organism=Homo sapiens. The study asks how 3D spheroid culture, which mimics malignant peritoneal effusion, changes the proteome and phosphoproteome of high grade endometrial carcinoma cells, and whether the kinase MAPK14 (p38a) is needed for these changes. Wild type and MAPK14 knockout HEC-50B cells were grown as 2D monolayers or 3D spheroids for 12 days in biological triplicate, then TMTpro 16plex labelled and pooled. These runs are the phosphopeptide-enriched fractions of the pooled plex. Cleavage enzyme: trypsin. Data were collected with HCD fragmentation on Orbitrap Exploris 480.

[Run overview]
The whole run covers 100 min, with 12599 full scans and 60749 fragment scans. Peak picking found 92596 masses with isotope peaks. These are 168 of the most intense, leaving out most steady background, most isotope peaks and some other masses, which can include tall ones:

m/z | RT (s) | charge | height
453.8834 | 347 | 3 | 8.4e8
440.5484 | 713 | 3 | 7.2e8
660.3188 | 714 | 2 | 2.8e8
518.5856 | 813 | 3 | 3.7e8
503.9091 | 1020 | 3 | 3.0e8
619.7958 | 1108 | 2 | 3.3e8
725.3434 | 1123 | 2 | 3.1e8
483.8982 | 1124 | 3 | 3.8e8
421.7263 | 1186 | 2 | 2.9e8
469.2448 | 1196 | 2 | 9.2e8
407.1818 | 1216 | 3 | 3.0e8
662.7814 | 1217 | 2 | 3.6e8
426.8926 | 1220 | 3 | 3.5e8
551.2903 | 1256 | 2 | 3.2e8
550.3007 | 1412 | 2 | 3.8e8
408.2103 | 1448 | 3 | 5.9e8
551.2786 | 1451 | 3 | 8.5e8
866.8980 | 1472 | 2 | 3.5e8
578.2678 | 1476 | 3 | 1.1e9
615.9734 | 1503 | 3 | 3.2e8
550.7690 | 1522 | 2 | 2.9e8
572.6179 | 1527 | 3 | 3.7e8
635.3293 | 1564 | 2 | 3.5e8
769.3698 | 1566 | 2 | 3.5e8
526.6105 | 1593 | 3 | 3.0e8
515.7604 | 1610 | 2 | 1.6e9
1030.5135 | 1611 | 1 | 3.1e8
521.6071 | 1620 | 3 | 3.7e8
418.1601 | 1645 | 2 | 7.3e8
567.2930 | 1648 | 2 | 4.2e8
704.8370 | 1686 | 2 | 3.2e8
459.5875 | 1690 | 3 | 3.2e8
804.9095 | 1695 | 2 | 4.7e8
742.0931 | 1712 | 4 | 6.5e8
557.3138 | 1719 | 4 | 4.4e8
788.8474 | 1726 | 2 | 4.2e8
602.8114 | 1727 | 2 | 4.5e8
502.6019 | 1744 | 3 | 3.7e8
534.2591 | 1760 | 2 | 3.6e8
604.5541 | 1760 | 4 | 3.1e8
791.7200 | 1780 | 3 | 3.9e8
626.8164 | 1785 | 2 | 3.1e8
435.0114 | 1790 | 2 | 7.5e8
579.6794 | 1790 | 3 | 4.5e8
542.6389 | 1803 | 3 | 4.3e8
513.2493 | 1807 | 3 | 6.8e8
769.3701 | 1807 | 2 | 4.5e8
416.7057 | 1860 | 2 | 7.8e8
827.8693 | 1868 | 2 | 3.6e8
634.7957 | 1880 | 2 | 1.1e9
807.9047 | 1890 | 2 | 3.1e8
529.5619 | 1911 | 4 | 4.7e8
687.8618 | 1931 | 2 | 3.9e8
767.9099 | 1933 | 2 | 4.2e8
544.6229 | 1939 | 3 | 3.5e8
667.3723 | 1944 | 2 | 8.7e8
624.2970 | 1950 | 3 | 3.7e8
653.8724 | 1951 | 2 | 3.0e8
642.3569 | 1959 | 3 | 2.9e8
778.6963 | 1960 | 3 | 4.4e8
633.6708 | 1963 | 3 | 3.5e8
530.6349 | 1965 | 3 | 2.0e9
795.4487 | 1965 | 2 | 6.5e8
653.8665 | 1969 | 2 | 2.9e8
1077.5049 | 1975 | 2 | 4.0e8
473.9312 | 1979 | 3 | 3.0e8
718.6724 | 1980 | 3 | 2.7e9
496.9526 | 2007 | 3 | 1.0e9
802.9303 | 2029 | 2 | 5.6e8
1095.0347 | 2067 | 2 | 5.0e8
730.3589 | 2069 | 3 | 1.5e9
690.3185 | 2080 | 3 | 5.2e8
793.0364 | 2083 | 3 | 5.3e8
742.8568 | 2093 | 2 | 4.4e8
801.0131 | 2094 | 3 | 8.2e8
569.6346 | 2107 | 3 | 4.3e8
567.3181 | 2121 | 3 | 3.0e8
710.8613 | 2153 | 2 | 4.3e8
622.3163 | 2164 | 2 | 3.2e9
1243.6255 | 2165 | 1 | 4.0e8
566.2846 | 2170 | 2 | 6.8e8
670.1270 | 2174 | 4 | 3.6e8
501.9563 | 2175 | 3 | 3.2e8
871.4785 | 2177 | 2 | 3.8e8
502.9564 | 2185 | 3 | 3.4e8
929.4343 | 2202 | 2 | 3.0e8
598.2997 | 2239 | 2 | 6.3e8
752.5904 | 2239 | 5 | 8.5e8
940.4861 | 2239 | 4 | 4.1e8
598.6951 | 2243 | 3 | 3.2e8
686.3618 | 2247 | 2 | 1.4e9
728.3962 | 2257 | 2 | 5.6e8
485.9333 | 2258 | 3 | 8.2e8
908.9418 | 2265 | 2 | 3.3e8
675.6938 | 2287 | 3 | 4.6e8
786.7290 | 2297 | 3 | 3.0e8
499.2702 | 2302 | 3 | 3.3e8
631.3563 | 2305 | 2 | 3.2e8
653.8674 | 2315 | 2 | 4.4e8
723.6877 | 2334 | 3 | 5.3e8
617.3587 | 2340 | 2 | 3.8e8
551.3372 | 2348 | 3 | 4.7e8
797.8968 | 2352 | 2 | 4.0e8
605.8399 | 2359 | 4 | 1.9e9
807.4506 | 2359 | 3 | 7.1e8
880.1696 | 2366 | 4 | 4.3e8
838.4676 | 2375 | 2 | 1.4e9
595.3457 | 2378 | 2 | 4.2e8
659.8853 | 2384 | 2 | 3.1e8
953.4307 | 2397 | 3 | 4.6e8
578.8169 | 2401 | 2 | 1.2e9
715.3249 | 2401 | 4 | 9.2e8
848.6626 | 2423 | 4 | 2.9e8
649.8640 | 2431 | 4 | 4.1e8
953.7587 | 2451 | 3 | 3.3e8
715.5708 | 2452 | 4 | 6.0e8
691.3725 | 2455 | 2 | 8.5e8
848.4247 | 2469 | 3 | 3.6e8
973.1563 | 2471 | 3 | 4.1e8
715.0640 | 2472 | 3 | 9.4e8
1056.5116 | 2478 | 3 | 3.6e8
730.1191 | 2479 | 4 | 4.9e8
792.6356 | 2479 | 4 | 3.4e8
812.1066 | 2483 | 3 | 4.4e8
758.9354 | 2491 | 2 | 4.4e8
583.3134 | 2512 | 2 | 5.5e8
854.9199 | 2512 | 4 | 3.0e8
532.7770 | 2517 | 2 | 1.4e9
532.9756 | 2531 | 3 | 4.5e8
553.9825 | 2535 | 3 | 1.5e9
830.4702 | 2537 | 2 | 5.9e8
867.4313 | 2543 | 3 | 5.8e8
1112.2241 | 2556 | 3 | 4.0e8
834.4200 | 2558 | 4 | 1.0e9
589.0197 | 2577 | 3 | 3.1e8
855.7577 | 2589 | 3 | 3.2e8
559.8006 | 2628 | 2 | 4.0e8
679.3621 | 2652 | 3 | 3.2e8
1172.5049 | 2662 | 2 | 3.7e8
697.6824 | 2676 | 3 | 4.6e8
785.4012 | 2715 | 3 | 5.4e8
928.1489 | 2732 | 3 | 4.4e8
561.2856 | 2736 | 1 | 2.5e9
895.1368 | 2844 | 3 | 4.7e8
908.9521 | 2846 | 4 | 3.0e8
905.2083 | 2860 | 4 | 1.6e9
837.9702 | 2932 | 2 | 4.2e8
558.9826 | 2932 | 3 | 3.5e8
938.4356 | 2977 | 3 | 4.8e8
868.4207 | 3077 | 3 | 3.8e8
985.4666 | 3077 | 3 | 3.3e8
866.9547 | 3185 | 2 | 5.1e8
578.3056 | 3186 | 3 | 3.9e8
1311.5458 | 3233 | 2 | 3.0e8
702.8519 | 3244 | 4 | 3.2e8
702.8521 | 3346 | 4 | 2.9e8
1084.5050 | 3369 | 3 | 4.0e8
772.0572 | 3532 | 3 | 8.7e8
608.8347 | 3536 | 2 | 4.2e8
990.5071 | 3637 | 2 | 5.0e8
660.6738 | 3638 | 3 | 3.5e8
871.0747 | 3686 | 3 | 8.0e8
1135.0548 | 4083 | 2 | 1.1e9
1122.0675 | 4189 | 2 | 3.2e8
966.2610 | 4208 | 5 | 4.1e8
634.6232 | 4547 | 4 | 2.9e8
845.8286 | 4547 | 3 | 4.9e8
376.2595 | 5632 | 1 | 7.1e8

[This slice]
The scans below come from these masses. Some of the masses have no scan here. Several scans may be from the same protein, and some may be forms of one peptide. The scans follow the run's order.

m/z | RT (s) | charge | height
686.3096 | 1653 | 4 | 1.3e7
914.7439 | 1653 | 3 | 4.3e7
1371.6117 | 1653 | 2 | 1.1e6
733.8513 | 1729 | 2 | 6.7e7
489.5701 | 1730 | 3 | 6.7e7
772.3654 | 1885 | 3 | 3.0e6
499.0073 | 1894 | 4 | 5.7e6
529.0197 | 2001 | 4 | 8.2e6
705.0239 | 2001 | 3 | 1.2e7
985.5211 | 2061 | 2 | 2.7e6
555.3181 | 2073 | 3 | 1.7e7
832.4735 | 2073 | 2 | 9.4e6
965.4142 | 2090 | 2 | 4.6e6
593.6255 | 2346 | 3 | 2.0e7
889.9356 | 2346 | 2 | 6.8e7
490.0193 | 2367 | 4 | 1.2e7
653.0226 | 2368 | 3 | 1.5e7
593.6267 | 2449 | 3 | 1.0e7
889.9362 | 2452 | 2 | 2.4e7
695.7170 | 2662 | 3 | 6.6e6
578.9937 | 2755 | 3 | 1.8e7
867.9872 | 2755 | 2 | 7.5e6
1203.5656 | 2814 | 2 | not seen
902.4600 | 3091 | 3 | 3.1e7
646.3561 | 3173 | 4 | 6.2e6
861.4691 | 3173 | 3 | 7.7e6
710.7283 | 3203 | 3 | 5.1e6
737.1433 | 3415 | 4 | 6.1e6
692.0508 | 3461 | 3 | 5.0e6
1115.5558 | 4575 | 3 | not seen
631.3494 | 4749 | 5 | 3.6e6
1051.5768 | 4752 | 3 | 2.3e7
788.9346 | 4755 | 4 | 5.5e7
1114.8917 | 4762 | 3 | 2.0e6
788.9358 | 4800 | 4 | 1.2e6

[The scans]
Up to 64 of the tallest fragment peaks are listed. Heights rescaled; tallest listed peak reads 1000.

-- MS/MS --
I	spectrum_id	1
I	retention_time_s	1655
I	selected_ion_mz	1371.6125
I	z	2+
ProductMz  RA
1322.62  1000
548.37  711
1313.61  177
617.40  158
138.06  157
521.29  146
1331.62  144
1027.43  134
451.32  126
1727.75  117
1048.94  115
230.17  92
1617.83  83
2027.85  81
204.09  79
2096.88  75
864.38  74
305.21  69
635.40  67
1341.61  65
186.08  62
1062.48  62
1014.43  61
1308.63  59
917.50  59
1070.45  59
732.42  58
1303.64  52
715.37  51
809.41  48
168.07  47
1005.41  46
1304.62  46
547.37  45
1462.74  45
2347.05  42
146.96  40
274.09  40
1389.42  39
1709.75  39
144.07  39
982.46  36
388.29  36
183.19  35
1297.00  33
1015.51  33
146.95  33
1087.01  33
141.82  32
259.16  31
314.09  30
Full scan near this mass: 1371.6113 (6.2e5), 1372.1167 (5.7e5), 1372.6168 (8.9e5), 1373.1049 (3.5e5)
Possible peptides:
  [TMTpro]-TDC[Carbamidomethyl]SSGDASRPSSDNADS[Phospho]PK[TMTpro] (90%)
Protein: Rho guanine nucleotide exchange factor 12 (ARHGEF12, Q9NZN5)
Matched peaks: {"p-H3PO4 2+": 1322.62, "y2": 548.37, "a10": 1313.61, "y3-H3PO4": 617.40, "b2": 521.29, "b7": 1027.43, "y1": 451.32, "b14": 1727.75, "b18-H3PO4 2+": 1048.94, "y13-H3PO4": 1617.83, "b17": 2027.85, "b18-H3PO4": 2096.88, "b14 2+": 864.38, "intact tag": 305.21, "b10": 1341.61, "y18-H3PO4 2+": 1062.48, "b17 2+": 1014.43, "y6-H3PO4": 917.50, "y4-H3PO4": 732.42, "y10-H3PO4": 1303.64, "y3": 715.37, "y13-H3PO4 2+": 809.41, "b14-H2O": 1709.75, "y17-H3PO4 2+": 982.46}

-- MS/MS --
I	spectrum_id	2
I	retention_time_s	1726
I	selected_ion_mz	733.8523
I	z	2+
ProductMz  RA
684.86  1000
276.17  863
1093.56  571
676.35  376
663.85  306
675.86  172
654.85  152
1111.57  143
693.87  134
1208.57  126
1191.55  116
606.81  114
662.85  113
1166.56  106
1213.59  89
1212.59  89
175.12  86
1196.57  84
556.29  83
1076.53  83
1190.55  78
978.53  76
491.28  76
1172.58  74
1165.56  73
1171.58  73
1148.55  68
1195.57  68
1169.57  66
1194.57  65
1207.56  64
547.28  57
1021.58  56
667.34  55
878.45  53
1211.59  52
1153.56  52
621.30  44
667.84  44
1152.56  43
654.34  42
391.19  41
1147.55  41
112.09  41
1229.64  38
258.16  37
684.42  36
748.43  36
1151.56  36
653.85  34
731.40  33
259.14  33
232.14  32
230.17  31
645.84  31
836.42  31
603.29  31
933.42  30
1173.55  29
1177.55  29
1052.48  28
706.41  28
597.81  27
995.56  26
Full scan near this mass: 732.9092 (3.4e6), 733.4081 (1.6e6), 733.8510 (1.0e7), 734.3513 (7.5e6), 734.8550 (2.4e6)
Possible peptides:
  [TMTpro]-GETRFT[Phospho]DTR (99%)
Protein: Elongation factor 2 (EEF2, P13639)
Matched peaks: {"p-H3PO4 2+": 684.86, "y2": 276.17, "b7-H3PO4": 1093.56, "y1": 175.12, "b6-H3PO4": 978.53, "b2": 491.28, "b7-H3PO4 2+": 547.28, "y7-H3PO4": 878.45, "y5-H3PO4": 621.30, "y3": 391.19, "R-NH3 immonium": 112.09, "y2-H2O": 258.16, "b4": 748.43, "b4-NH3": 731.40, "y2-NH3": 259.14, "b8-H3PO4 2+": 597.81}

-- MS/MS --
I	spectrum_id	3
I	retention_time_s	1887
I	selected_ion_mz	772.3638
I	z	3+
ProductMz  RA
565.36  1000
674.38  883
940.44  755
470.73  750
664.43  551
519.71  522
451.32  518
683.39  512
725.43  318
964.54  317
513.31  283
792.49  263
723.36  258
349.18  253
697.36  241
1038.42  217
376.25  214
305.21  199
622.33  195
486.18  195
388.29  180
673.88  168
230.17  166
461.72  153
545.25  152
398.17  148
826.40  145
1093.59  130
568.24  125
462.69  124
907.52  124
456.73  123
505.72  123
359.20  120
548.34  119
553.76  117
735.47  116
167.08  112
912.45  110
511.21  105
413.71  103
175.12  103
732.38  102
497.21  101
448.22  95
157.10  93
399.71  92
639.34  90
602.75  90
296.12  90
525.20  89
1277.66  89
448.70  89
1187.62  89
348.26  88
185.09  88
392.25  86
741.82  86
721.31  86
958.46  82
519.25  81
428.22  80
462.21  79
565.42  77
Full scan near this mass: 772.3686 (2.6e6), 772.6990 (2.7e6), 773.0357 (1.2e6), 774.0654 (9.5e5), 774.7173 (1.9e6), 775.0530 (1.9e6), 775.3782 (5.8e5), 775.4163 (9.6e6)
Possible peptides:
  [TMTpro]-AHS[Phospho]DENPSEGDGAVNK[TMTpro] (99%)
Protein: Rho guanine nucleotide exchange factor 12 (ARHGEF12, Q9NZN5)
Matched peaks: {"y2": 565.36, "b6-H3PO4": 940.44, "b6-H3PO4 2+": 470.73, "y3": 664.43, "b6 2+": 519.71, "y1": 451.32, "y7": 964.54, "b2": 513.31, "y5": 792.49, "b4-H3PO4 2+": 349.18, "b4-H3PO4": 697.36, "b6": 1038.42, "b1": 376.25, "intact tag": 305.21, "int(PSEGD)": 486.18, "b4 2+": 398.17, "b5-H3PO4": 826.40, "y8": 1093.59, "b7 2+": 568.24, "b5 2+": 462.69, "y6": 907.52, "y2-NH3": 548.34, "y4": 735.47, "int(PS-H2O)": 167.08, "b6-NH3 2+": 511.21, "b5-H3PO4 2+": 413.71, "int(PS-CO)": 157.10, "y10 2+": 639.34, "b8-H2O 2+": 602.75, "y10": 1277.66, "a1": 348.26, "int(PS)": 185.09, "b12-H3PO4 2+": 741.82, "b7-H3PO4 2+": 519.25}

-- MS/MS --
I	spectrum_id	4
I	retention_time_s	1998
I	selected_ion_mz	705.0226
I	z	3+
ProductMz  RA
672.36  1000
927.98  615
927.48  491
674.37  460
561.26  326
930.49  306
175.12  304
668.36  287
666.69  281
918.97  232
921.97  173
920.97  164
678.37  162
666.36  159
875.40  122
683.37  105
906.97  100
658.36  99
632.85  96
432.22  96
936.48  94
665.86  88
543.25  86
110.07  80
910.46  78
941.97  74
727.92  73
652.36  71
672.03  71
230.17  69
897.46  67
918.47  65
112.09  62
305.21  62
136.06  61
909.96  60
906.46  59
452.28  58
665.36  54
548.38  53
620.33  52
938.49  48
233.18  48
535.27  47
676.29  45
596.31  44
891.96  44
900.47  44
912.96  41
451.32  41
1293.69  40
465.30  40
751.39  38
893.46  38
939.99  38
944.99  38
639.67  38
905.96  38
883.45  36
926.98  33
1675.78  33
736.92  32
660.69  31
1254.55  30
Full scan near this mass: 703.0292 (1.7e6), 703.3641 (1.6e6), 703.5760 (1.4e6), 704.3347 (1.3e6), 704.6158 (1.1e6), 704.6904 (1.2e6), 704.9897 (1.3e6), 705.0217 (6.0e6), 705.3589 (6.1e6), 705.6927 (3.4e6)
Possible peptides:
  [TMTpro]-FTDT[Phospho]RK[TMTpro]DEQER (98%)
Protein: Elongation factor 2 (EEF2, P13639)
Matched peaks: {"p-H3PO4 3+": 672.36, "y8-H3PO4 2+": 674.37, "y4": 561.26, "y1": 175.12, "b3": 668.36, "y7 2+": 632.85, "y3": 432.22, "y4-H2O": 543.25, "b7-H3PO4 2+": 727.92, "R-NH3 immonium": 112.09, "intact tag": 305.21, "b1": 452.28, "y5": 676.29, "b4-H3PO4": 751.39}

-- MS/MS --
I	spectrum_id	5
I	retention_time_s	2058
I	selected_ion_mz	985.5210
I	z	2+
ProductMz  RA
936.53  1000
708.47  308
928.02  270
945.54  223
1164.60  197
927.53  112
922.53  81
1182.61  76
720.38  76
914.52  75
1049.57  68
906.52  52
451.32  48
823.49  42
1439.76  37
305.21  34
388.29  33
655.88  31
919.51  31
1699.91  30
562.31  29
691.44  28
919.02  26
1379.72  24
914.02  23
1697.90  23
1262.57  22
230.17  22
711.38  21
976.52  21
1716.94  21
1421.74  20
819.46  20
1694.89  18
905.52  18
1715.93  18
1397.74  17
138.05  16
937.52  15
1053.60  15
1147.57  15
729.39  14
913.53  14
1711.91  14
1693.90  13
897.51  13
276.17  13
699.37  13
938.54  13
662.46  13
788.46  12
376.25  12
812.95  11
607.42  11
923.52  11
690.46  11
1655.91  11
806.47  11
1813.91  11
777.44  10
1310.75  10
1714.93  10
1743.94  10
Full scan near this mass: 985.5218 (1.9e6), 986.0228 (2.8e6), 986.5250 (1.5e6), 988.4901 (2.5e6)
Possible peptides:
  [TMTpro]-AGETRFT[Phospho]DTRK[TMTpro] (98%)
Protein: Elongation factor 2 (EEF2, P13639)
Matched peaks: {"p-H3PO4 2+": 936.53, "y3": 708.47, "b8-H3PO4": 1164.60, "b7-H3PO4": 1049.57, "y1": 451.32, "y4": 823.49, "intact tag": 305.21, "y8-H3PO4 2+": 655.88, "b3": 562.31, "y3-NH3": 691.44, "b8": 1262.57, "b10-H3PO4 2+": 711.38, "p-H2O 2+": 976.52, "b10-H3PO4": 1421.74, "b5": 819.46, "y6-H3PO4": 1053.60, "b1": 376.25, "y2": 607.42, "y3-H2O": 690.46, "y4-NH3": 806.47, "y8-H3PO4": 1310.75}

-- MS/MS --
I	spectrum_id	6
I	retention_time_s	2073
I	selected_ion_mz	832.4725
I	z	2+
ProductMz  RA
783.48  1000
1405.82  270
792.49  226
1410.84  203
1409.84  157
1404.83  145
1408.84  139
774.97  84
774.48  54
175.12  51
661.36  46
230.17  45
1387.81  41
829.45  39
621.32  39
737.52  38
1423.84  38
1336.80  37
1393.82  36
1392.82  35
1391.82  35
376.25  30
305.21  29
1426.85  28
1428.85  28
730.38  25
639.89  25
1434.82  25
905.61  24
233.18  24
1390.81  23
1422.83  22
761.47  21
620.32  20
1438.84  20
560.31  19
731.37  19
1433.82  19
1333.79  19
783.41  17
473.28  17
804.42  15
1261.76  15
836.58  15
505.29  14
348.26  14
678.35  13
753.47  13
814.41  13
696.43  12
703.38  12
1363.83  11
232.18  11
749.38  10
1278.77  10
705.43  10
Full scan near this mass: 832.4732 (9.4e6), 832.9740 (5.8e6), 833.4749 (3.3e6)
Possible peptides:
  [TMTpro]-K[TMTpro]VS[Phospho]TSGQIR (99%)
Protein: Diacylglycerol kinase eta (DGKH, Q86XP1) (or a close relative)
Matched peaks: {"p-H3PO4 2+": 783.48, "y1": 175.12, "y6": 661.36, "y8-H3PO4": 829.45, "b1": 737.52, "intact tag": 305.21, "y7-H3PO4": 730.38, "b7-H3PO4 2+": 639.89, "b3-H3PO4": 905.61, "y5": 560.31, "y4": 473.28, "b2": 836.58, "b8-H3PO4 2+": 696.43, "b7-H3PO4": 1278.77}

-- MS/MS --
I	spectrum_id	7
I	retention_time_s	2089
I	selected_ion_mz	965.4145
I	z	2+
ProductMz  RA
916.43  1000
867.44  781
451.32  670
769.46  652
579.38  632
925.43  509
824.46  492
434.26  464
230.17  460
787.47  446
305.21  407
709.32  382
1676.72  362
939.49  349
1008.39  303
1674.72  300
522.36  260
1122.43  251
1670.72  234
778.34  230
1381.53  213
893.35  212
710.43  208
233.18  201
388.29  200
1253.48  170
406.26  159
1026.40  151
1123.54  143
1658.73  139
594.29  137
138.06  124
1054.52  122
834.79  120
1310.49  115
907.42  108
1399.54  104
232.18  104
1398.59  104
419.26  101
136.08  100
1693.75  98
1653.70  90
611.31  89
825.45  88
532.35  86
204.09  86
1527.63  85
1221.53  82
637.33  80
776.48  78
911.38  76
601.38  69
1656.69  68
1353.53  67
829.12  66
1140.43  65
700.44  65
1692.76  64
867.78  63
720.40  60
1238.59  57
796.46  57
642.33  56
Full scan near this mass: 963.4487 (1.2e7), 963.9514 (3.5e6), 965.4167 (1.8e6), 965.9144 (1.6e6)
Possible peptides:
  [TMTpro]-EC[Carbamidomethyl]DS[Phospho]DDNMGAK[TMTpro] (99%)
Protein: E3 SUMO-protein ligase ZNF451 (ZNF451, Q9Y4E5)
Matched peaks: {"p-H3PO4 2+": 916.43, "y1": 451.32, "y3": 579.38, "y5": 824.46, "b1": 434.26, "intact tag": 305.21, "b3": 709.32, "y6": 939.49, "b6-H3PO4": 1008.39, "y2": 522.36, "b7-H3PO4": 1122.43, "b4-H3PO4": 778.34, "b10-H3PO4": 1381.53, "b8-H3PO4": 1253.48, "a1": 406.26, "y8-H3PO4": 1123.54, "b2": 594.29, "y7": 1054.52, "b9-H3PO4": 1310.49, "y10-H3PO4": 1398.59}

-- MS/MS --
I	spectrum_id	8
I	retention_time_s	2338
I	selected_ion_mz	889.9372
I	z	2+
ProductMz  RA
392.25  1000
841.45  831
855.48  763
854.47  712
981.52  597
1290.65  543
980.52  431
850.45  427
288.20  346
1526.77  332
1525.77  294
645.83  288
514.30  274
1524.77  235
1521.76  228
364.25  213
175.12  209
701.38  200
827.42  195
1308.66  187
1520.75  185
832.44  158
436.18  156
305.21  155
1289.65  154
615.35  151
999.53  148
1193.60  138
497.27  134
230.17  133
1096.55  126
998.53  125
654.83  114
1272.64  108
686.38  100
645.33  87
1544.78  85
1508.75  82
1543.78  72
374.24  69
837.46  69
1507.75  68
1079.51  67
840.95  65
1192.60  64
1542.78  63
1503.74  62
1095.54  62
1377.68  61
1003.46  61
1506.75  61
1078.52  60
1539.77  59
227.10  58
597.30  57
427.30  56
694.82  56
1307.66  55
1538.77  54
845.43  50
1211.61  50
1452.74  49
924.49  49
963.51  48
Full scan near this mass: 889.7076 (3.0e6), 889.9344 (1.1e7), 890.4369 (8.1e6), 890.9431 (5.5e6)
Possible peptides:
  [TMTpro]-SPPDGS[Phospho]PAATPEIR (99%)
Protein: Myc box-dependent-interacting protein 1 (BIN1, O00499)
Matched peaks: {"b1": 392.25, "y8 iso1": 855.48, "y8": 854.47, "y10-H3PO4": 980.52, "y2": 288.20, "y4": 514.30, "a1": 364.25, "y1": 175.12, "b4": 701.38, "b6-H3PO4": 827.42, "intact tag": 305.21, "y13-H3PO4": 1289.65, "y5": 615.35, "y4-NH3": 497.27, "y6": 686.38, "y13-H3PO4 2+": 645.33, "p-H3PO4 2+": 840.95, "y12-H3PO4": 1192.60, "y11-H3PO4": 1095.54, "y9-H2O": 1003.46}

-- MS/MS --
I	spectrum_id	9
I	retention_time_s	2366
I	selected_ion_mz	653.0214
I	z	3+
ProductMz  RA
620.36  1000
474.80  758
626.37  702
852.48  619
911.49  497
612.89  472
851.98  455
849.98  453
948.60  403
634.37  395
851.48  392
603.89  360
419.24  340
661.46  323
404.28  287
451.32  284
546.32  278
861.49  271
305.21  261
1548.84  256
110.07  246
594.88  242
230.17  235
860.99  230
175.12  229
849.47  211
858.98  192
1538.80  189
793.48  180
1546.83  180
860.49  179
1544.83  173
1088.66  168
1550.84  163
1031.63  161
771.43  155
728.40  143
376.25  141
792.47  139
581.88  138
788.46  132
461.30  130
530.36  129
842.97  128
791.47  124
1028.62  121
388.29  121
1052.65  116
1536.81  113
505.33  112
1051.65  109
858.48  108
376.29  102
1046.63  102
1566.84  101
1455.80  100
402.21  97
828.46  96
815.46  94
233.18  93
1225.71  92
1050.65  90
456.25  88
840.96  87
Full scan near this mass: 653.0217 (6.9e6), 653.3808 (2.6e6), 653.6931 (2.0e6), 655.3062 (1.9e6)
Possible peptides:
  [TMTpro]-VTEHGT[Phospho]PK[TMTpro]PFR (99%)
Protein: Rho guanine nucleotide exchange factor 12 (ARHGEF12, Q9NZN5)
Matched peaks: {"p-H3PO4 3+": 620.36, "y5 2+": 474.80, "b6-H3PO4": 911.49, "y5": 948.60, "b3": 634.37, "y3": 419.24, "b1": 404.28, "intact tag": 305.21, "H immonium": 110.07, "y1": 175.12, "y7-H3PO4": 1088.66, "y6-H3PO4": 1031.63, "b4": 771.43, "y10-H3PO4 2+": 728.40, "b2": 505.33, "a1": 376.29, "y10-H3PO4": 1455.80, "y3-NH3": 402.21, "b5": 828.46, "y8-H3PO4": 1225.71, "b6-H3PO4 2+": 456.25}

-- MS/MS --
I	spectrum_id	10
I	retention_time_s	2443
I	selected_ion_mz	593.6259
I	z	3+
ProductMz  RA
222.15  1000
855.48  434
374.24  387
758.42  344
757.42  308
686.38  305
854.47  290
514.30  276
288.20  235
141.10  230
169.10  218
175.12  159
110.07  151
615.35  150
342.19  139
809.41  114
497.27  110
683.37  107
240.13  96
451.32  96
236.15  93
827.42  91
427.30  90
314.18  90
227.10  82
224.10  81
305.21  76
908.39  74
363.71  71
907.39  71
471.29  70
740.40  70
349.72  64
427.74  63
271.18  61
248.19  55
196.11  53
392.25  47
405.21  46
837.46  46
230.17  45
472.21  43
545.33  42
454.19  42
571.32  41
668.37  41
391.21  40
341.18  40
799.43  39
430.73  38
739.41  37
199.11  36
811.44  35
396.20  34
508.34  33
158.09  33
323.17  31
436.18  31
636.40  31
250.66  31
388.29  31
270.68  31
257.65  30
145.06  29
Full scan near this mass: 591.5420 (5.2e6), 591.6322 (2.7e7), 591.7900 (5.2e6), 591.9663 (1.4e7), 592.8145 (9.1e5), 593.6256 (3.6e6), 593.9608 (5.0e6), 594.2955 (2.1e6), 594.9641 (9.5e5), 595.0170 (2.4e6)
Same neutral mass as scan 8, in a different charge state, but 2 min later. A modification may sit on another residue here, which would move the fragments between the two sites. Shared peaks include scan 8's y1, y2, y4, y5, y6 and y8.
Possible peptides:
  [TMTpro]-S[Phospho]PPDGSPAATPEIR (99%)
Protein: Myc box-dependent-interacting protein 1 (BIN1, O00499)
Matched peaks: {"y7": 757.42, "y6": 686.38, "y8": 854.47, "y4": 514.30, "y2": 288.20, "y1": 175.12, "y5": 615.35, "y4-NH3": 497.27, "b4-H3PO4": 683.37, "int(PAA)": 240.13, "b6-H3PO4": 827.42, "intact tag": 305.21, "b6-H2O iso1": 908.39, "b6-H2O": 907.39, "b2-H3PO4": 471.29, "y8 2+": 427.74, "y2-NH3": 271.18, "b1": 472.21, "int(PPDGS)": 454.19, "y6-H2O": 668.37, "int(PAAT)": 341.18, "y7-H2O": 739.41, "y1-NH3": 158.09, "y4 2+": 257.65}

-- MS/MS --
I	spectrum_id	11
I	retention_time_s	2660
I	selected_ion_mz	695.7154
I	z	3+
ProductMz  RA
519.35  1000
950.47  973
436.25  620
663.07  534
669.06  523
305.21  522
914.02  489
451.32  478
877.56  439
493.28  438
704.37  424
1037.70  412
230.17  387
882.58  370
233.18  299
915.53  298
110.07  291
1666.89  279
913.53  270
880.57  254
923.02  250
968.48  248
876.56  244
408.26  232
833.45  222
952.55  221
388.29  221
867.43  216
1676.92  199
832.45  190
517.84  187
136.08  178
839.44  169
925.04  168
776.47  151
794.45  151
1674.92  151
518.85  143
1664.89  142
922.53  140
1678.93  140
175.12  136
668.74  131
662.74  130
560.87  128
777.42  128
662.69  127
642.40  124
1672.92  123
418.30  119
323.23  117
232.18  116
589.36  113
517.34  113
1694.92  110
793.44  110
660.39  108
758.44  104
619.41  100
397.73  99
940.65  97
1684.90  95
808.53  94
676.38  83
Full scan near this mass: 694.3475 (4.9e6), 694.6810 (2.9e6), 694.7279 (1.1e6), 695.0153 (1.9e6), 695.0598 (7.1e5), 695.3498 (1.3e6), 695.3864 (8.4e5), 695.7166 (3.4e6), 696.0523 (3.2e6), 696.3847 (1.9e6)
Possible peptides:
  [TMTpro]-MGPNYT[Phospho]PGK[TMTpro]K[TMTpro] (99%)
Protein: Elongation factor 2 (EEF2, P13639)
Matched peaks: {"y4 2+": 519.35, "b6-H3PO4": 950.47, "b1": 436.25, "p-H3PO4 3+": 663.07, "intact tag": 305.21, "y1": 451.32, "b2": 493.28, "b4": 704.37, "y4": 1037.70, "a1": 408.26, "b5": 867.43, "Y immonium": 136.08, "a5": 839.44, "y5-H3PO4 2+": 560.87, "y6-H3PO4 2+": 642.40, "y3": 940.65, "a4": 676.38}

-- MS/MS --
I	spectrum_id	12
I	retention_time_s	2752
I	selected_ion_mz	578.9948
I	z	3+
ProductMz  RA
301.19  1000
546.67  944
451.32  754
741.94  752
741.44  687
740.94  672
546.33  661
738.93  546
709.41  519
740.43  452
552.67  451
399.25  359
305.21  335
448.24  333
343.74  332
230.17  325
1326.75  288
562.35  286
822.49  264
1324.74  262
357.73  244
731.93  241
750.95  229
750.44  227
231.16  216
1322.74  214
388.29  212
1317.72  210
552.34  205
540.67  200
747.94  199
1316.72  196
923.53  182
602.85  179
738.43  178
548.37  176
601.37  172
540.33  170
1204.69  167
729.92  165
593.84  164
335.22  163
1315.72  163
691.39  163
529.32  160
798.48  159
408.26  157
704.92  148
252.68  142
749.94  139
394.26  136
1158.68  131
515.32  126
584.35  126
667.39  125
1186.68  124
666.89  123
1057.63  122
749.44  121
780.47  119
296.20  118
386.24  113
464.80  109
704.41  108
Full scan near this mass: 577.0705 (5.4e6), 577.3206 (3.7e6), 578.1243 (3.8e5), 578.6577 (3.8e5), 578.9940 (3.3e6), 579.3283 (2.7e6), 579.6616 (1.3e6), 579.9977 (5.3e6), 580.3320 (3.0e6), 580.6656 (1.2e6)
Possible peptides:
  [TMTpro]-RAS[Phospho]LTLEEK[TMTpro] (99%)
Protein: SCY1-like protein 2 (SCYL2, Q6P3W7)
Matched peaks: {"b3-H3PO4 2+": 301.19, "p-H3PO4 3+ iso1": 546.67, "y1": 451.32, "p-H3PO4 3+": 546.33, "y3": 709.41, "intact tag": 305.21, "b5-H2O 2+": 448.24, "y2-H2O": 562.35, "y4": 822.49, "b4-H3PO4 2+": 357.73, "b1 2+": 231.16, "y5": 923.53, "b3-H3PO4": 601.37, "b8-H3PO4 2+": 593.84, "y3-H2O": 691.39, "b7-H3PO4 2+": 529.32, "b5-H3PO4 2+": 408.26, "b2-NH3": 515.32, "b8-H3PO4": 1186.68, "b7-H3PO4": 1057.63, "b6-H3PO4 2+": 464.80}

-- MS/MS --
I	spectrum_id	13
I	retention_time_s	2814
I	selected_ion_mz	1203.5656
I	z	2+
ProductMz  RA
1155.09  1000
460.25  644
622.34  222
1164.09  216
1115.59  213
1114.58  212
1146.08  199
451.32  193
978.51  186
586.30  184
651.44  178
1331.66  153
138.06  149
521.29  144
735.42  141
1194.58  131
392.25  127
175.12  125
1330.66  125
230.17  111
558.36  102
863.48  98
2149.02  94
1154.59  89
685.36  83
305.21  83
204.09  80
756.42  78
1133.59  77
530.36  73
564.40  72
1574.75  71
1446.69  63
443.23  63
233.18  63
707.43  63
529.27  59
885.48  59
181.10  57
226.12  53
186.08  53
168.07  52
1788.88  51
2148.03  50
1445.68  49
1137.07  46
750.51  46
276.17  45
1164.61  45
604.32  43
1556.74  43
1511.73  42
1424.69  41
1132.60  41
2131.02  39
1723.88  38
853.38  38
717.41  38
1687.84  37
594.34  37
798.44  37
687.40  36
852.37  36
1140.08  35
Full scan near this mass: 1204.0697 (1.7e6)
Possible peptides:
  [TMTpro]-SETIQDTDTQSLVGS[Phospho]PSTR (90%)
Protein: Rho guanine nucleotide exchange factor 12 (ARHGEF12, Q9NZN5)
Matched peaks: {"y4": 460.25, "b3": 622.34, "y11-H3PO4 iso1": 1115.59, "y11-H3PO4": 1114.58, "b6": 978.51, "y6-H3PO4": 586.30, "y13-H3PO4 iso1": 1331.66, "b2": 521.29, "b4": 735.42, "b8": 1194.58, "b1": 392.25, "y1": 175.12, "y13-H3PO4": 1330.66, "b5": 863.48, "p-H3PO4 2+": 1154.59, "y7-H3PO4": 685.36, "intact tag": 305.21, "y14-H3PO4 iso1": 1446.69, "y4-NH3": 443.23, "a4": 707.43, "y5-H3PO4": 529.27, "y9-H3PO4": 885.48, "y14-H3PO4": 1445.68, "y2": 276.17, "b3-H2O": 604.32, "b4-H2O": 717.41, "a3": 594.34, "y8-H3PO4": 798.44}

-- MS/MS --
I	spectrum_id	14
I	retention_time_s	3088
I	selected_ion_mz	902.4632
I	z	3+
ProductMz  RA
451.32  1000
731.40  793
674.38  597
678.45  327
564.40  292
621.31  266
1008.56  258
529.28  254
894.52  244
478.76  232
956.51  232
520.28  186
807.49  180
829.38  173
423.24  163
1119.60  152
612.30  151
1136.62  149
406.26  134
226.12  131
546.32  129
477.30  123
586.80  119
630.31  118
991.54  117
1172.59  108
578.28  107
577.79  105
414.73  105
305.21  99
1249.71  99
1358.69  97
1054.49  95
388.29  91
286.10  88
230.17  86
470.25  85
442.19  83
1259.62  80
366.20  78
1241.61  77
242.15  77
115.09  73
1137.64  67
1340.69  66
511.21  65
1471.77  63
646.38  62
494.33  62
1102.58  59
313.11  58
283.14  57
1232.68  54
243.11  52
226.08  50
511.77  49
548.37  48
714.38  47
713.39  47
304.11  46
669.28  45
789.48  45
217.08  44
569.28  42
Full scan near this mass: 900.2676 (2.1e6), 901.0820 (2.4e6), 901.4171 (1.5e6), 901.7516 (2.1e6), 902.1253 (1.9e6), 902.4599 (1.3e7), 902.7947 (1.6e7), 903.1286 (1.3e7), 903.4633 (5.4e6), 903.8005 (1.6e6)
Possible peptides:
  [TMTpro]-TAS[Phospho]QGPQTDSVIQNSENIK[TMTpro] (99%)
Protein: Rho guanine nucleotide exchange factor 12 (ARHGEF12, Q9NZN5)
Matched peaks: {"y1": 451.32, "b5-H3PO4": 731.40, "b4-H3PO4": 674.38, "y3": 678.45, "y2": 564.40, "y6": 1008.56, "y5": 894.52, "b7-H3PO4": 956.51, "y4": 807.49, "b5": 829.38, "y7-NH3": 1119.60, "y7": 1136.62, "b1": 406.26, "int(PQ)": 226.12, "b3-H3PO4": 546.32, "b2": 477.30, "y6-NH3": 991.54, "b9-H3PO4": 1172.59, "intact tag": 305.21, "y8": 1249.71, "b11-H3PO4": 1358.69, "b7": 1054.49, "int(TDS-H2O)": 286.10, "int(PQTD)": 442.19, "b10-H3PO4": 1259.62, "int(IQ)": 242.15, "b12-H3PO4": 1471.77, "int(QGP)": 283.14, "y8-NH3": 1232.68, "int(QN)": 243.11, "int(TDS)": 304.11, "y4-H2O": 789.48, "int(TD)": 217.08}

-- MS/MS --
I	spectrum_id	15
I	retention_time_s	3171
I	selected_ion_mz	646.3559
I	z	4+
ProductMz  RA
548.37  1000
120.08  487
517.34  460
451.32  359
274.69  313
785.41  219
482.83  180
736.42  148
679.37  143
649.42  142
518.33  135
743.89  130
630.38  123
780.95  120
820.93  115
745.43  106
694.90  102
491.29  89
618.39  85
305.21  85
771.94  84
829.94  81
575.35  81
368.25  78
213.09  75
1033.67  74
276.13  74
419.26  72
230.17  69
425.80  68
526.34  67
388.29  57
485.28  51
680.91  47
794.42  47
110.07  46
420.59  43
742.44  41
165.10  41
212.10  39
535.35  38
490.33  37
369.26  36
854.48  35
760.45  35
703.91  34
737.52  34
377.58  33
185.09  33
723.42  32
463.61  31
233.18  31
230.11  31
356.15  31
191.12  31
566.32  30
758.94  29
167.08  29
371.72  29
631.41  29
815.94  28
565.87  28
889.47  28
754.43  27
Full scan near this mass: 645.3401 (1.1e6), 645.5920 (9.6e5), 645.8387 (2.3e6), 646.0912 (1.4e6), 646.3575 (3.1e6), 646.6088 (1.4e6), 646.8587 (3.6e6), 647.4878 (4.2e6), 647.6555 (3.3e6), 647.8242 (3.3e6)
Possible peptides:
  [TMTpro]-K[TMTpro]LNS[Phospho]PEETAFQTPK[TMTpro] (99%)
Protein: Nucleoporin NDC1 (NDC1, Q9BTX1)
Matched peaks: {"y2": 548.37, "F immonium": 120.08, "b4-H3PO4 2+": 517.34, "y1": 451.32, "y2 2+": 274.69, "b8-H2O 2+": 785.41, "b3 2+": 482.83, "b6 2+": 679.37, "y3": 649.42, "b7 2+": 743.89, "b6-H3PO4 2+": 630.38, "b9-H3PO4 2+": 780.95, "b9-H2O 2+": 820.93, "b8-H3PO4 2+": 745.43, "b7-H3PO4 2+": 694.90, "intact tag": 305.21, "b9 2+": 829.94, "b4-H3PO4": 1033.67, "int(FQ)": 276.13, "b2 2+": 425.80, "b8 2+": 794.42, "int(QT-H2O)": 212.10, "b1 2+": 369.26, "b10-H3PO4 2+": 854.48, "y4-NH3": 760.45, "b1": 737.52, "int(QT)": 230.11, "int(PEE)": 356.15, "b4 2+": 566.32, "y3-H2O": 631.41, "b5-H3PO4 2+": 565.87}

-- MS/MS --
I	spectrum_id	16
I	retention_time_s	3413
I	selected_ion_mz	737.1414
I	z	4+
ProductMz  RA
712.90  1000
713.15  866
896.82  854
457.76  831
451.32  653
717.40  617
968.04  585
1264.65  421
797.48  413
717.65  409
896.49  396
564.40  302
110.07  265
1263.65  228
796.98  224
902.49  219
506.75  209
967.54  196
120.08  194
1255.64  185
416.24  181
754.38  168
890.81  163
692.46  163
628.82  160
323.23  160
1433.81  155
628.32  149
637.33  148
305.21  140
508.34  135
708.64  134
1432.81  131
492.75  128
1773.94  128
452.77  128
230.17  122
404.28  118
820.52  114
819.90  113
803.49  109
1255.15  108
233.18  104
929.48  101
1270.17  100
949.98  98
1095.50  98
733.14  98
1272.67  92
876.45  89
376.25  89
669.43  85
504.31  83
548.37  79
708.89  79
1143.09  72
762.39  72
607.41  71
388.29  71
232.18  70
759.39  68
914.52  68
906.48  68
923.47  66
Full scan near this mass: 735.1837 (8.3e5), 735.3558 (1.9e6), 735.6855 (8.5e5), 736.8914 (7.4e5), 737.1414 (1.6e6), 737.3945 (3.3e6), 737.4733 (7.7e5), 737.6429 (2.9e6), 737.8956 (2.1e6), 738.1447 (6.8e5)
Possible peptides:
  [TMTpro]-AQNGRT[Phospho]PEDERNLFIQQIK[TMTpro] (99%)
Protein: Cyclic AMP-dependent transcription factor ATF-3 (ATF3, P18847)
Matched peaks: {"b6-H3PO4 2+": 457.76, "y1": 451.32, "y10 2+ iso1": 797.48, "y2": 564.40, "y10 2+": 796.98, "b6 2+": 506.75, "y13 2+": 967.54, "F immonium": 120.08, "b9-H3PO4": 1255.64, "b5 2+": 416.24, "y3": 692.46, "b9-H3PO4 2+ iso1": 628.82, "b9-H3PO4 2+": 628.32, "intact tag": 305.21, "y4": 820.52, "y4-NH3": 803.49, "b1": 376.25, "b2": 504.31, "b6-H3PO4": 914.52}

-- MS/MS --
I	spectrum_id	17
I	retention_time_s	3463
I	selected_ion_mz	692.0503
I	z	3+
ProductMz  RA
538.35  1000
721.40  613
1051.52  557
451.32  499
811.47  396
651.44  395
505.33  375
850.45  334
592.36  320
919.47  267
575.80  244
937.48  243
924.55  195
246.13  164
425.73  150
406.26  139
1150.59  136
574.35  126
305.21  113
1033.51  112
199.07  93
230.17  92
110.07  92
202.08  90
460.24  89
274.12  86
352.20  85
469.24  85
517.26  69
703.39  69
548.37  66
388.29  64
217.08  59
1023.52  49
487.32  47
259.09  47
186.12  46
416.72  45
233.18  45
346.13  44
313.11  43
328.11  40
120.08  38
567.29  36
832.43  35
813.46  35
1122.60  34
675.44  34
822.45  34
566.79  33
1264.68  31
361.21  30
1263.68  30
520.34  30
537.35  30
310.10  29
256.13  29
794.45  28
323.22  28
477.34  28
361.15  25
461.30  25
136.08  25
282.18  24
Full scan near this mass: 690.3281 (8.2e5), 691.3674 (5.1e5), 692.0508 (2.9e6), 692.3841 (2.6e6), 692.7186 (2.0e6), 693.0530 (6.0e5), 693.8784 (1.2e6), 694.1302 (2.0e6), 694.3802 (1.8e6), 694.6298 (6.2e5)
Possible peptides:
  [TMTpro]-TVSEESNVLC[Carbamidomethyl]LSK[TMTpro] (99%)
Protein: Elongation factor 2 (EEF2, P13639)
Matched peaks: {"y2": 538.35, "b4": 721.40, "b7": 1051.52, "y1": 451.32, "y4": 811.47, "y3": 651.44, "b2": 505.33, "b5": 850.45, "b3": 592.36, "b6-H2O": 919.47, "b6": 937.48, "y5": 924.55, "int(LC[Carbamidomethyl]-CO)": 246.13, "b1": 406.26, "b8": 1150.59, "b3-H2O": 574.35, "intact tag": 305.21, "b7-H2O": 1033.51, "int(SE-H2O)": 199.07, "int(SN)": 202.08, "int(LC[Carbamidomethyl])": 274.12, "b4-H2O": 703.39, "int(SE)": 217.08, "a7": 1023.52, "b2-H2O": 487.32, "int(EE)": 259.09, "int(SEE)": 346.13, "int(SEE-H2O)": 328.11, "b5-H2O": 832.43, "a8": 1122.60, "a5": 822.45, "b9 iso1": 1264.68, "b9": 1263.68, "y2-H2O": 520.34, "a2": 477.34, "int(C[Carbamidomethyl]LS)": 361.15}

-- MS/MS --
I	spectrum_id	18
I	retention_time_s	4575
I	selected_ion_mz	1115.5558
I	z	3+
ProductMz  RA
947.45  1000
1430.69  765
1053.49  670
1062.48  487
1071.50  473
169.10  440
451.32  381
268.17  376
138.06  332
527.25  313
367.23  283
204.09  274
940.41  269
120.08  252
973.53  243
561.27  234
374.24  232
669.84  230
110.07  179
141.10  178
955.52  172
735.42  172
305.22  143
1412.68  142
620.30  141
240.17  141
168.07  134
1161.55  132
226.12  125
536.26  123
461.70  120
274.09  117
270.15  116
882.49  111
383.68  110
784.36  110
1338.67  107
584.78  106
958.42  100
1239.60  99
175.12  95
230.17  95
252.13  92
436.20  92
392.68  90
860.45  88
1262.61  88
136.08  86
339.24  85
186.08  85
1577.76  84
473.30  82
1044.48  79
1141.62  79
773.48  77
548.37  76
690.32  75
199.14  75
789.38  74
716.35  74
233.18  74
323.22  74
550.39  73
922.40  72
Possible peptides:
  [TMTpro]-S[Phospho]PSQSSLPAVVVETFPATVN[Deamidated]GTVEGGSGAGR via the M+1 peak (90%)
Protein: a variant or close relative of Myc box-dependent-interacting protein 1 (BIN1, O00499)
Matched peaks: {"y11": 947.45, "y16": 1430.69, "b7-H2O": 1053.49, "y12": 1062.48, "b7": 1071.50, "int(PA)": 169.10, "int(PAV)": 268.17, "int(PAVV)": 367.23, "b6-H2O": 940.41, "F immonium": 120.08, "b7-H3PO4": 973.53, "y7": 561.27, "int(PA-CO)": 141.10, "intact tag": 305.22, "y16-H2O": 1412.68, "y13": 1161.55, "int(PAT)": 270.15, "b4": 784.36, "b10": 1338.67, "b6": 958.42, "b9": 1239.60, "y1": 175.12, "int(PAT-H2O)": 252.13, "b6-H3PO4": 860.45, "y14": 1262.61, "y17": 1577.76, "y12-H2O": 1044.48, "b9-H3PO4": 1141.62, "y8": 690.32, "int(VV)": 199.14, "y9": 789.38}

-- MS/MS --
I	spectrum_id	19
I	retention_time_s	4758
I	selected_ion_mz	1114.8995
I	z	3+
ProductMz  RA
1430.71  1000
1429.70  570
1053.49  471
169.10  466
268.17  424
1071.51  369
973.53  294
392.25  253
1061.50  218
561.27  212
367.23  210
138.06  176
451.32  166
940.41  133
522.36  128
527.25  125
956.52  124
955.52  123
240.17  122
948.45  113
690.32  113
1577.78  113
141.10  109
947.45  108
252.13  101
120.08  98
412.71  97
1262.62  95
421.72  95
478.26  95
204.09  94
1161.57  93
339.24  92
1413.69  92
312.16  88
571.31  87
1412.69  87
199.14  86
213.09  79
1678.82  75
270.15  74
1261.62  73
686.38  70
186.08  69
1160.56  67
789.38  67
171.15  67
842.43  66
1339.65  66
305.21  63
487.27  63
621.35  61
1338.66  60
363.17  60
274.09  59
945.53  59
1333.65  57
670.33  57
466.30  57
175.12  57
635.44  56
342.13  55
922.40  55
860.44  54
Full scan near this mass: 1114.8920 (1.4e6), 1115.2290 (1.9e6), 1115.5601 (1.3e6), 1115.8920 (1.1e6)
Possible peptides:
  [TMTpro]-SPS[Phospho]QSSLPAVVVETFPATVNGTVEGGSGAGR (45%)
  [TMTpro]-SPSQS[Phospho]SLPAVVVETFPATVNGTVEGGSGAGR (40%)
The fragments leave the site open.
Protein: a variant or close relative of Myc box-dependent-interacting protein 1 (BIN1, O00499)
Matched peaks under the best match: {"y16": 1429.70, "b7-H2O": 1053.49, "int(PAV)": 268.17, "b7": 1071.51, "b7-H3PO4": 973.53, "b1": 392.25, "y12": 1061.50, "y7": 561.27, "int(PAVV)": 367.23, "b6-H2O": 940.41, "y11 iso1": 948.45, "y8": 690.32, "y11": 947.45, "int(PAT-H2O)": 252.13, "F immonium": 120.08, "y14 iso1": 1262.62, "y13 iso1": 1161.57, "int(PAT)": 270.15, "y14": 1261.62, "b4-H3PO4": 686.38, "y13": 1160.56, "y9": 789.38, "intact tag": 305.21, "b10": 1338.66, "int(PAVVV)": 466.30, "y1": 175.12, "b6-H3PO4": 860.44}

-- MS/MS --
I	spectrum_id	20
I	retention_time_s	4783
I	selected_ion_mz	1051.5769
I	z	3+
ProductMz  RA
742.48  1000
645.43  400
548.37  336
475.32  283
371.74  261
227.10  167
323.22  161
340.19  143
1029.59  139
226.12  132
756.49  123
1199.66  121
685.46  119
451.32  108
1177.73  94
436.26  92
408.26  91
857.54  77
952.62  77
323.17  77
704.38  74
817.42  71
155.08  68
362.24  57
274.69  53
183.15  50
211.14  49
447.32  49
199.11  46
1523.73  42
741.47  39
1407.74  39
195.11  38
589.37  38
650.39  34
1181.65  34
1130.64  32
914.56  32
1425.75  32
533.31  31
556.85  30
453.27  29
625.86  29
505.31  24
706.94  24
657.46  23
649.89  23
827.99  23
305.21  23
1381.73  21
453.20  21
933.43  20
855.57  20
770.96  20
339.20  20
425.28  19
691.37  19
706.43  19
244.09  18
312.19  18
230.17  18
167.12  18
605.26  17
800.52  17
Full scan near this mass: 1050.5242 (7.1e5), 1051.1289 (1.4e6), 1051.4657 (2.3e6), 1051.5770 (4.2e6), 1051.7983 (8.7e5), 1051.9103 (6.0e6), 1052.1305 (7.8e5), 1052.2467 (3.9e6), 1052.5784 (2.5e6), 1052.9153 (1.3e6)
Possible peptides:
  [TMTpro]-GIPLATGDTS[Phospho]PEPELLPGAPLPPPK[TMTpro] (98%)
Protein: Eukaryotic translation initiation factor 3 subunit G (EIF3G, O75821)
Matched peaks: {"y4": 742.48, "y3": 645.43, "y2": 548.37, "b2": 475.32, "y4 2+": 371.74, "int(PE)": 227.10, "y3 2+": 323.22, "int(PEL)": 340.19, "b8": 1029.59, "int(PGA)": 226.12, "b5": 756.49, "b10-H3PO4": 1199.66, "b4": 685.46, "y1": 451.32, "y9": 1177.73, "int(PGAPL)": 436.26, "b6": 857.54, "y6": 952.62, "int(PGAP)": 323.17, "int(PG)": 155.08, "b1": 362.24, "y2 2+": 274.69, "int(IP-CO)": 183.15, "int(IP)": 211.14, "a2": 447.32, "int(PE-CO)": 199.11, "b12": 1523.73, "int(PP)": 195.11, "y9 2+": 589.37, "b9": 1130.64, "b7": 914.56, "b12-H3PO4": 1425.75, "int(PGAPLP)": 533.31, "int(PELL)": 453.27, "a4": 657.46, "intact tag": 305.21, "int(PEPE)": 453.20, "y5": 855.57, "int(LPGA)": 339.20, "int(PP-CO)": 167.12}

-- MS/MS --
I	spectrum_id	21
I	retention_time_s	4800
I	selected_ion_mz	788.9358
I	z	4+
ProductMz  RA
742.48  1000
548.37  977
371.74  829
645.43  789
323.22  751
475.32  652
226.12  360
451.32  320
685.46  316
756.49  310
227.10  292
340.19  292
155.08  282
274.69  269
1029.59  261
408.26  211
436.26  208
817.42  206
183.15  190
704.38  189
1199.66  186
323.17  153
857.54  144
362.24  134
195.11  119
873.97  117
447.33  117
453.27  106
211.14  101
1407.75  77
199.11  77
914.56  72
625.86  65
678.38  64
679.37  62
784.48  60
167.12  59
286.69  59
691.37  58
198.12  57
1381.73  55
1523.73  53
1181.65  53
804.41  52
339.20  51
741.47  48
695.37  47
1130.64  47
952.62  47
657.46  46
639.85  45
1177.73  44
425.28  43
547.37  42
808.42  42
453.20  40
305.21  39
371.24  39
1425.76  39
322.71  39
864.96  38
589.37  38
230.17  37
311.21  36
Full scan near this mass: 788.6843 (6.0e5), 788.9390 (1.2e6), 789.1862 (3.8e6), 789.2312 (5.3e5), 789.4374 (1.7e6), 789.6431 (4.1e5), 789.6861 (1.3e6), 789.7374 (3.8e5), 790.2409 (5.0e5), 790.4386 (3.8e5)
Same neutral mass as scan 20, at another charge and at about the same time. Shared peaks include that scan's y2 2+, y3, y3 2+, y4, y4 2+, y6, y9 and y9 2+.
Possible peptides:
  [TMTpro]-GIPLATGDTS[Phospho]PEPELLPGAPLPPPK[TMTpro] (98%)
Protein: Eukaryotic translation initiation factor 3 subunit G (EIF3G, O75821)
Matched peaks: {"y4": 742.48, "y2": 548.37, "y4 2+": 371.74, "y3": 645.43, "y3 2+": 323.22, "b2": 475.32, "int(PGA)": 226.12, "y1": 451.32, "b4": 685.46, "b5": 756.49, "int(PE)": 227.10, "int(PEL)": 340.19, "int(PG)": 155.08, "y2 2+": 274.69, "b8": 1029.59, "int(PGAPL)": 436.26, "int(IP-CO)": 183.15, "b10-H3PO4": 1199.66, "int(PGAP)": 323.17, "b6": 857.54, "b1": 362.24, "int(PP)": 195.11, "a2": 447.33, "int(PELL)": 453.27, "int(IP)": 211.14, "int(PE-CO)": 199.11, "b7": 914.56, "int(PEPELL)": 679.37, "int(PP-CO)": 167.12, "b12": 1523.73, "int(LPGA)": 339.20, "b9": 1130.64, "y6": 952.62, "a4": 657.46, "y9": 1177.73, "int(PEPE)": 453.20, "intact tag": 305.21, "b12-H3PO4": 1425.76, "y9 2+": 589.37}

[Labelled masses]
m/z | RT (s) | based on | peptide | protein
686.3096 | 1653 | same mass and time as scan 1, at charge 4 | [TMTpro]-TDC[Carbamidomethyl]SSGDASRPSSDNADS[Phospho]PK[TMTpro] | ARHGEF12
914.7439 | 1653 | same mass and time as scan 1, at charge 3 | [TMTpro]-TDC[Carbamidomethyl]SSGDASRPSSDNADS[Phospho]PK[TMTpro] | ARHGEF12
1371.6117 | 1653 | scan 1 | [TMTpro]-TDC[Carbamidomethyl]SSGDASRPSSDNADS[Phospho]PK[TMTpro] | ARHGEF12
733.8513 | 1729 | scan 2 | [TMTpro]-GETRFT[Phospho]DTR | EEF2
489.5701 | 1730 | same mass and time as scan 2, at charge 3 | [TMTpro]-GETRFT[Phospho]DTR | EEF2
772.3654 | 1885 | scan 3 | [TMTpro]-AHS[Phospho]DENPSEGDGAVNK[TMTpro] | ARHGEF12
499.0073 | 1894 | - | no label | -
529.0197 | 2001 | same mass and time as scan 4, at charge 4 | [TMTpro]-FTDT[Phospho]RK[TMTpro]DEQER | EEF2
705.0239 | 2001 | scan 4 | [TMTpro]-FTDT[Phospho]RK[TMTpro]DEQER | EEF2
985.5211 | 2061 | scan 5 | [TMTpro]-AGETRFT[Phospho]DTRK[TMTpro] | EEF2
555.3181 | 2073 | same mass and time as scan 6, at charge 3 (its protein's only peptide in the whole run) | [TMTpro]-K[TMTpro]VS[Phospho]TSGQIR | DGKH (or a close relative) (rests on one peptide)
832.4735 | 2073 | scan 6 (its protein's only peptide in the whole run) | [TMTpro]-K[TMTpro]VS[Phospho]TSGQIR | DGKH (or a close relative) (rests on one peptide)
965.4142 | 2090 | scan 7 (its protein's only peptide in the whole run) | [TMTpro]-EC[Carbamidomethyl]DS[Phospho]DDNMGAK[TMTpro] | ZNF451 (rests on one peptide)
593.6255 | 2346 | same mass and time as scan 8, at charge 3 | [TMTpro]-SPPDGS[Phospho]PAATPEIR | BIN1
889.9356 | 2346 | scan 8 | [TMTpro]-SPPDGS[Phospho]PAATPEIR | BIN1
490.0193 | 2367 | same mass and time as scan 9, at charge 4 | [TMTpro]-VTEHGT[Phospho]PK[TMTpro]PFR | ARHGEF12
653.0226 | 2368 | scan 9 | [TMTpro]-VTEHGT[Phospho]PK[TMTpro]PFR | ARHGEF12
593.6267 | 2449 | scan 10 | [TMTpro]-S[Phospho]PPDGSPAATPEIR | BIN1
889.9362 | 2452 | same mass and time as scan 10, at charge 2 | [TMTpro]-S[Phospho]PPDGSPAATPEIR | BIN1
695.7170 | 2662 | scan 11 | [TMTpro]-MGPNYT[Phospho]PGK[TMTpro]K[TMTpro] | EEF2
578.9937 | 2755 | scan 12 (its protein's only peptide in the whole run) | [TMTpro]-RAS[Phospho]LTLEEK[TMTpro] | SCYL2 (rests on one peptide)
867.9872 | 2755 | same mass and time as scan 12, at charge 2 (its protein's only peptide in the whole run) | [TMTpro]-RAS[Phospho]LTLEEK[TMTpro] | SCYL2 (rests on one peptide)
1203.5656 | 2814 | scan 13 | [TMTpro]-SETIQDTDTQSLVGS[Phospho]PSTR | ARHGEF12
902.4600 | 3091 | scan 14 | [TMTpro]-TAS[Phospho]QGPQTDSVIQNSENIK[TMTpro] | ARHGEF12
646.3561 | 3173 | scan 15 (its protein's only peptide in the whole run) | [TMTpro]-K[TMTpro]LNS[Phospho]PEETAFQTPK[TMTpro] | NDC1 (rests on one peptide)
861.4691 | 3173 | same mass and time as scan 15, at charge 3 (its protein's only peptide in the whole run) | [TMTpro]-K[TMTpro]LNS[Phospho]PEETAFQTPK[TMTpro] | NDC1 (rests on one peptide)
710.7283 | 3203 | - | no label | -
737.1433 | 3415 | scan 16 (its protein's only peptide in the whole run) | [TMTpro]-AQNGRT[Phospho]PEDERNLFIQQIK[TMTpro] | ATF3 (rests on one peptide)
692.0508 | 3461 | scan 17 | [TMTpro]-TVSEESNVLC[Carbamidomethyl]LSK[TMTpro] | EEF2
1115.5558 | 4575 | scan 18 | [TMTpro]-S[Phospho]PSQSSLPAVVVETFPATVN[Deamidated]GTVEGGSGAGR via the M+1 peak | a variant or close relative of BIN1
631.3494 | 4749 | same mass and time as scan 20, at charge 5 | [TMTpro]-GIPLATGDTS[Phospho]PEPELLPGAPLPPPK[TMTpro] | EIF3G
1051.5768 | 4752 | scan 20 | [TMTpro]-GIPLATGDTS[Phospho]PEPELLPGAPLPPPK[TMTpro] | EIF3G
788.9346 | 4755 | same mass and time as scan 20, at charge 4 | [TMTpro]-GIPLATGDTS[Phospho]PEPELLPGAPLPPPK[TMTpro] | EIF3G
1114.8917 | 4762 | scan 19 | [TMTpro]-SPS[Phospho]QSSLPAVVVETFPATVNGTVEGGSGAGR (site uncertain) | a variant or close relative of BIN1
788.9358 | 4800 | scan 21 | [TMTpro]-GIPLATGDTS[Phospho]PEPELLPGAPLPPPK[TMTpro] | EIF3G

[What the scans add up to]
- Scans 1, 3, 9, 13 and 14: 5 peptides of Rho guanine nucleotide exchange factor 12 (ARHGEF12, Q9NZN5). These scans cover residues 292-311, 327-345, 731-741, 1286-1304 and 1387-1402 of its 1544 residues.
- Scans 2, 4, 5, 11 and 17: 5 peptides of Elongation factor 2 (EEF2, P13639). These scans cover residues 51-66, 430-439 and 582-594 of its 858 residues.
- Scans 8, 10, 18 and 19: 2 peptides of Myc box-dependent-interacting protein 1 (BIN1, O00499) or of its close relatives.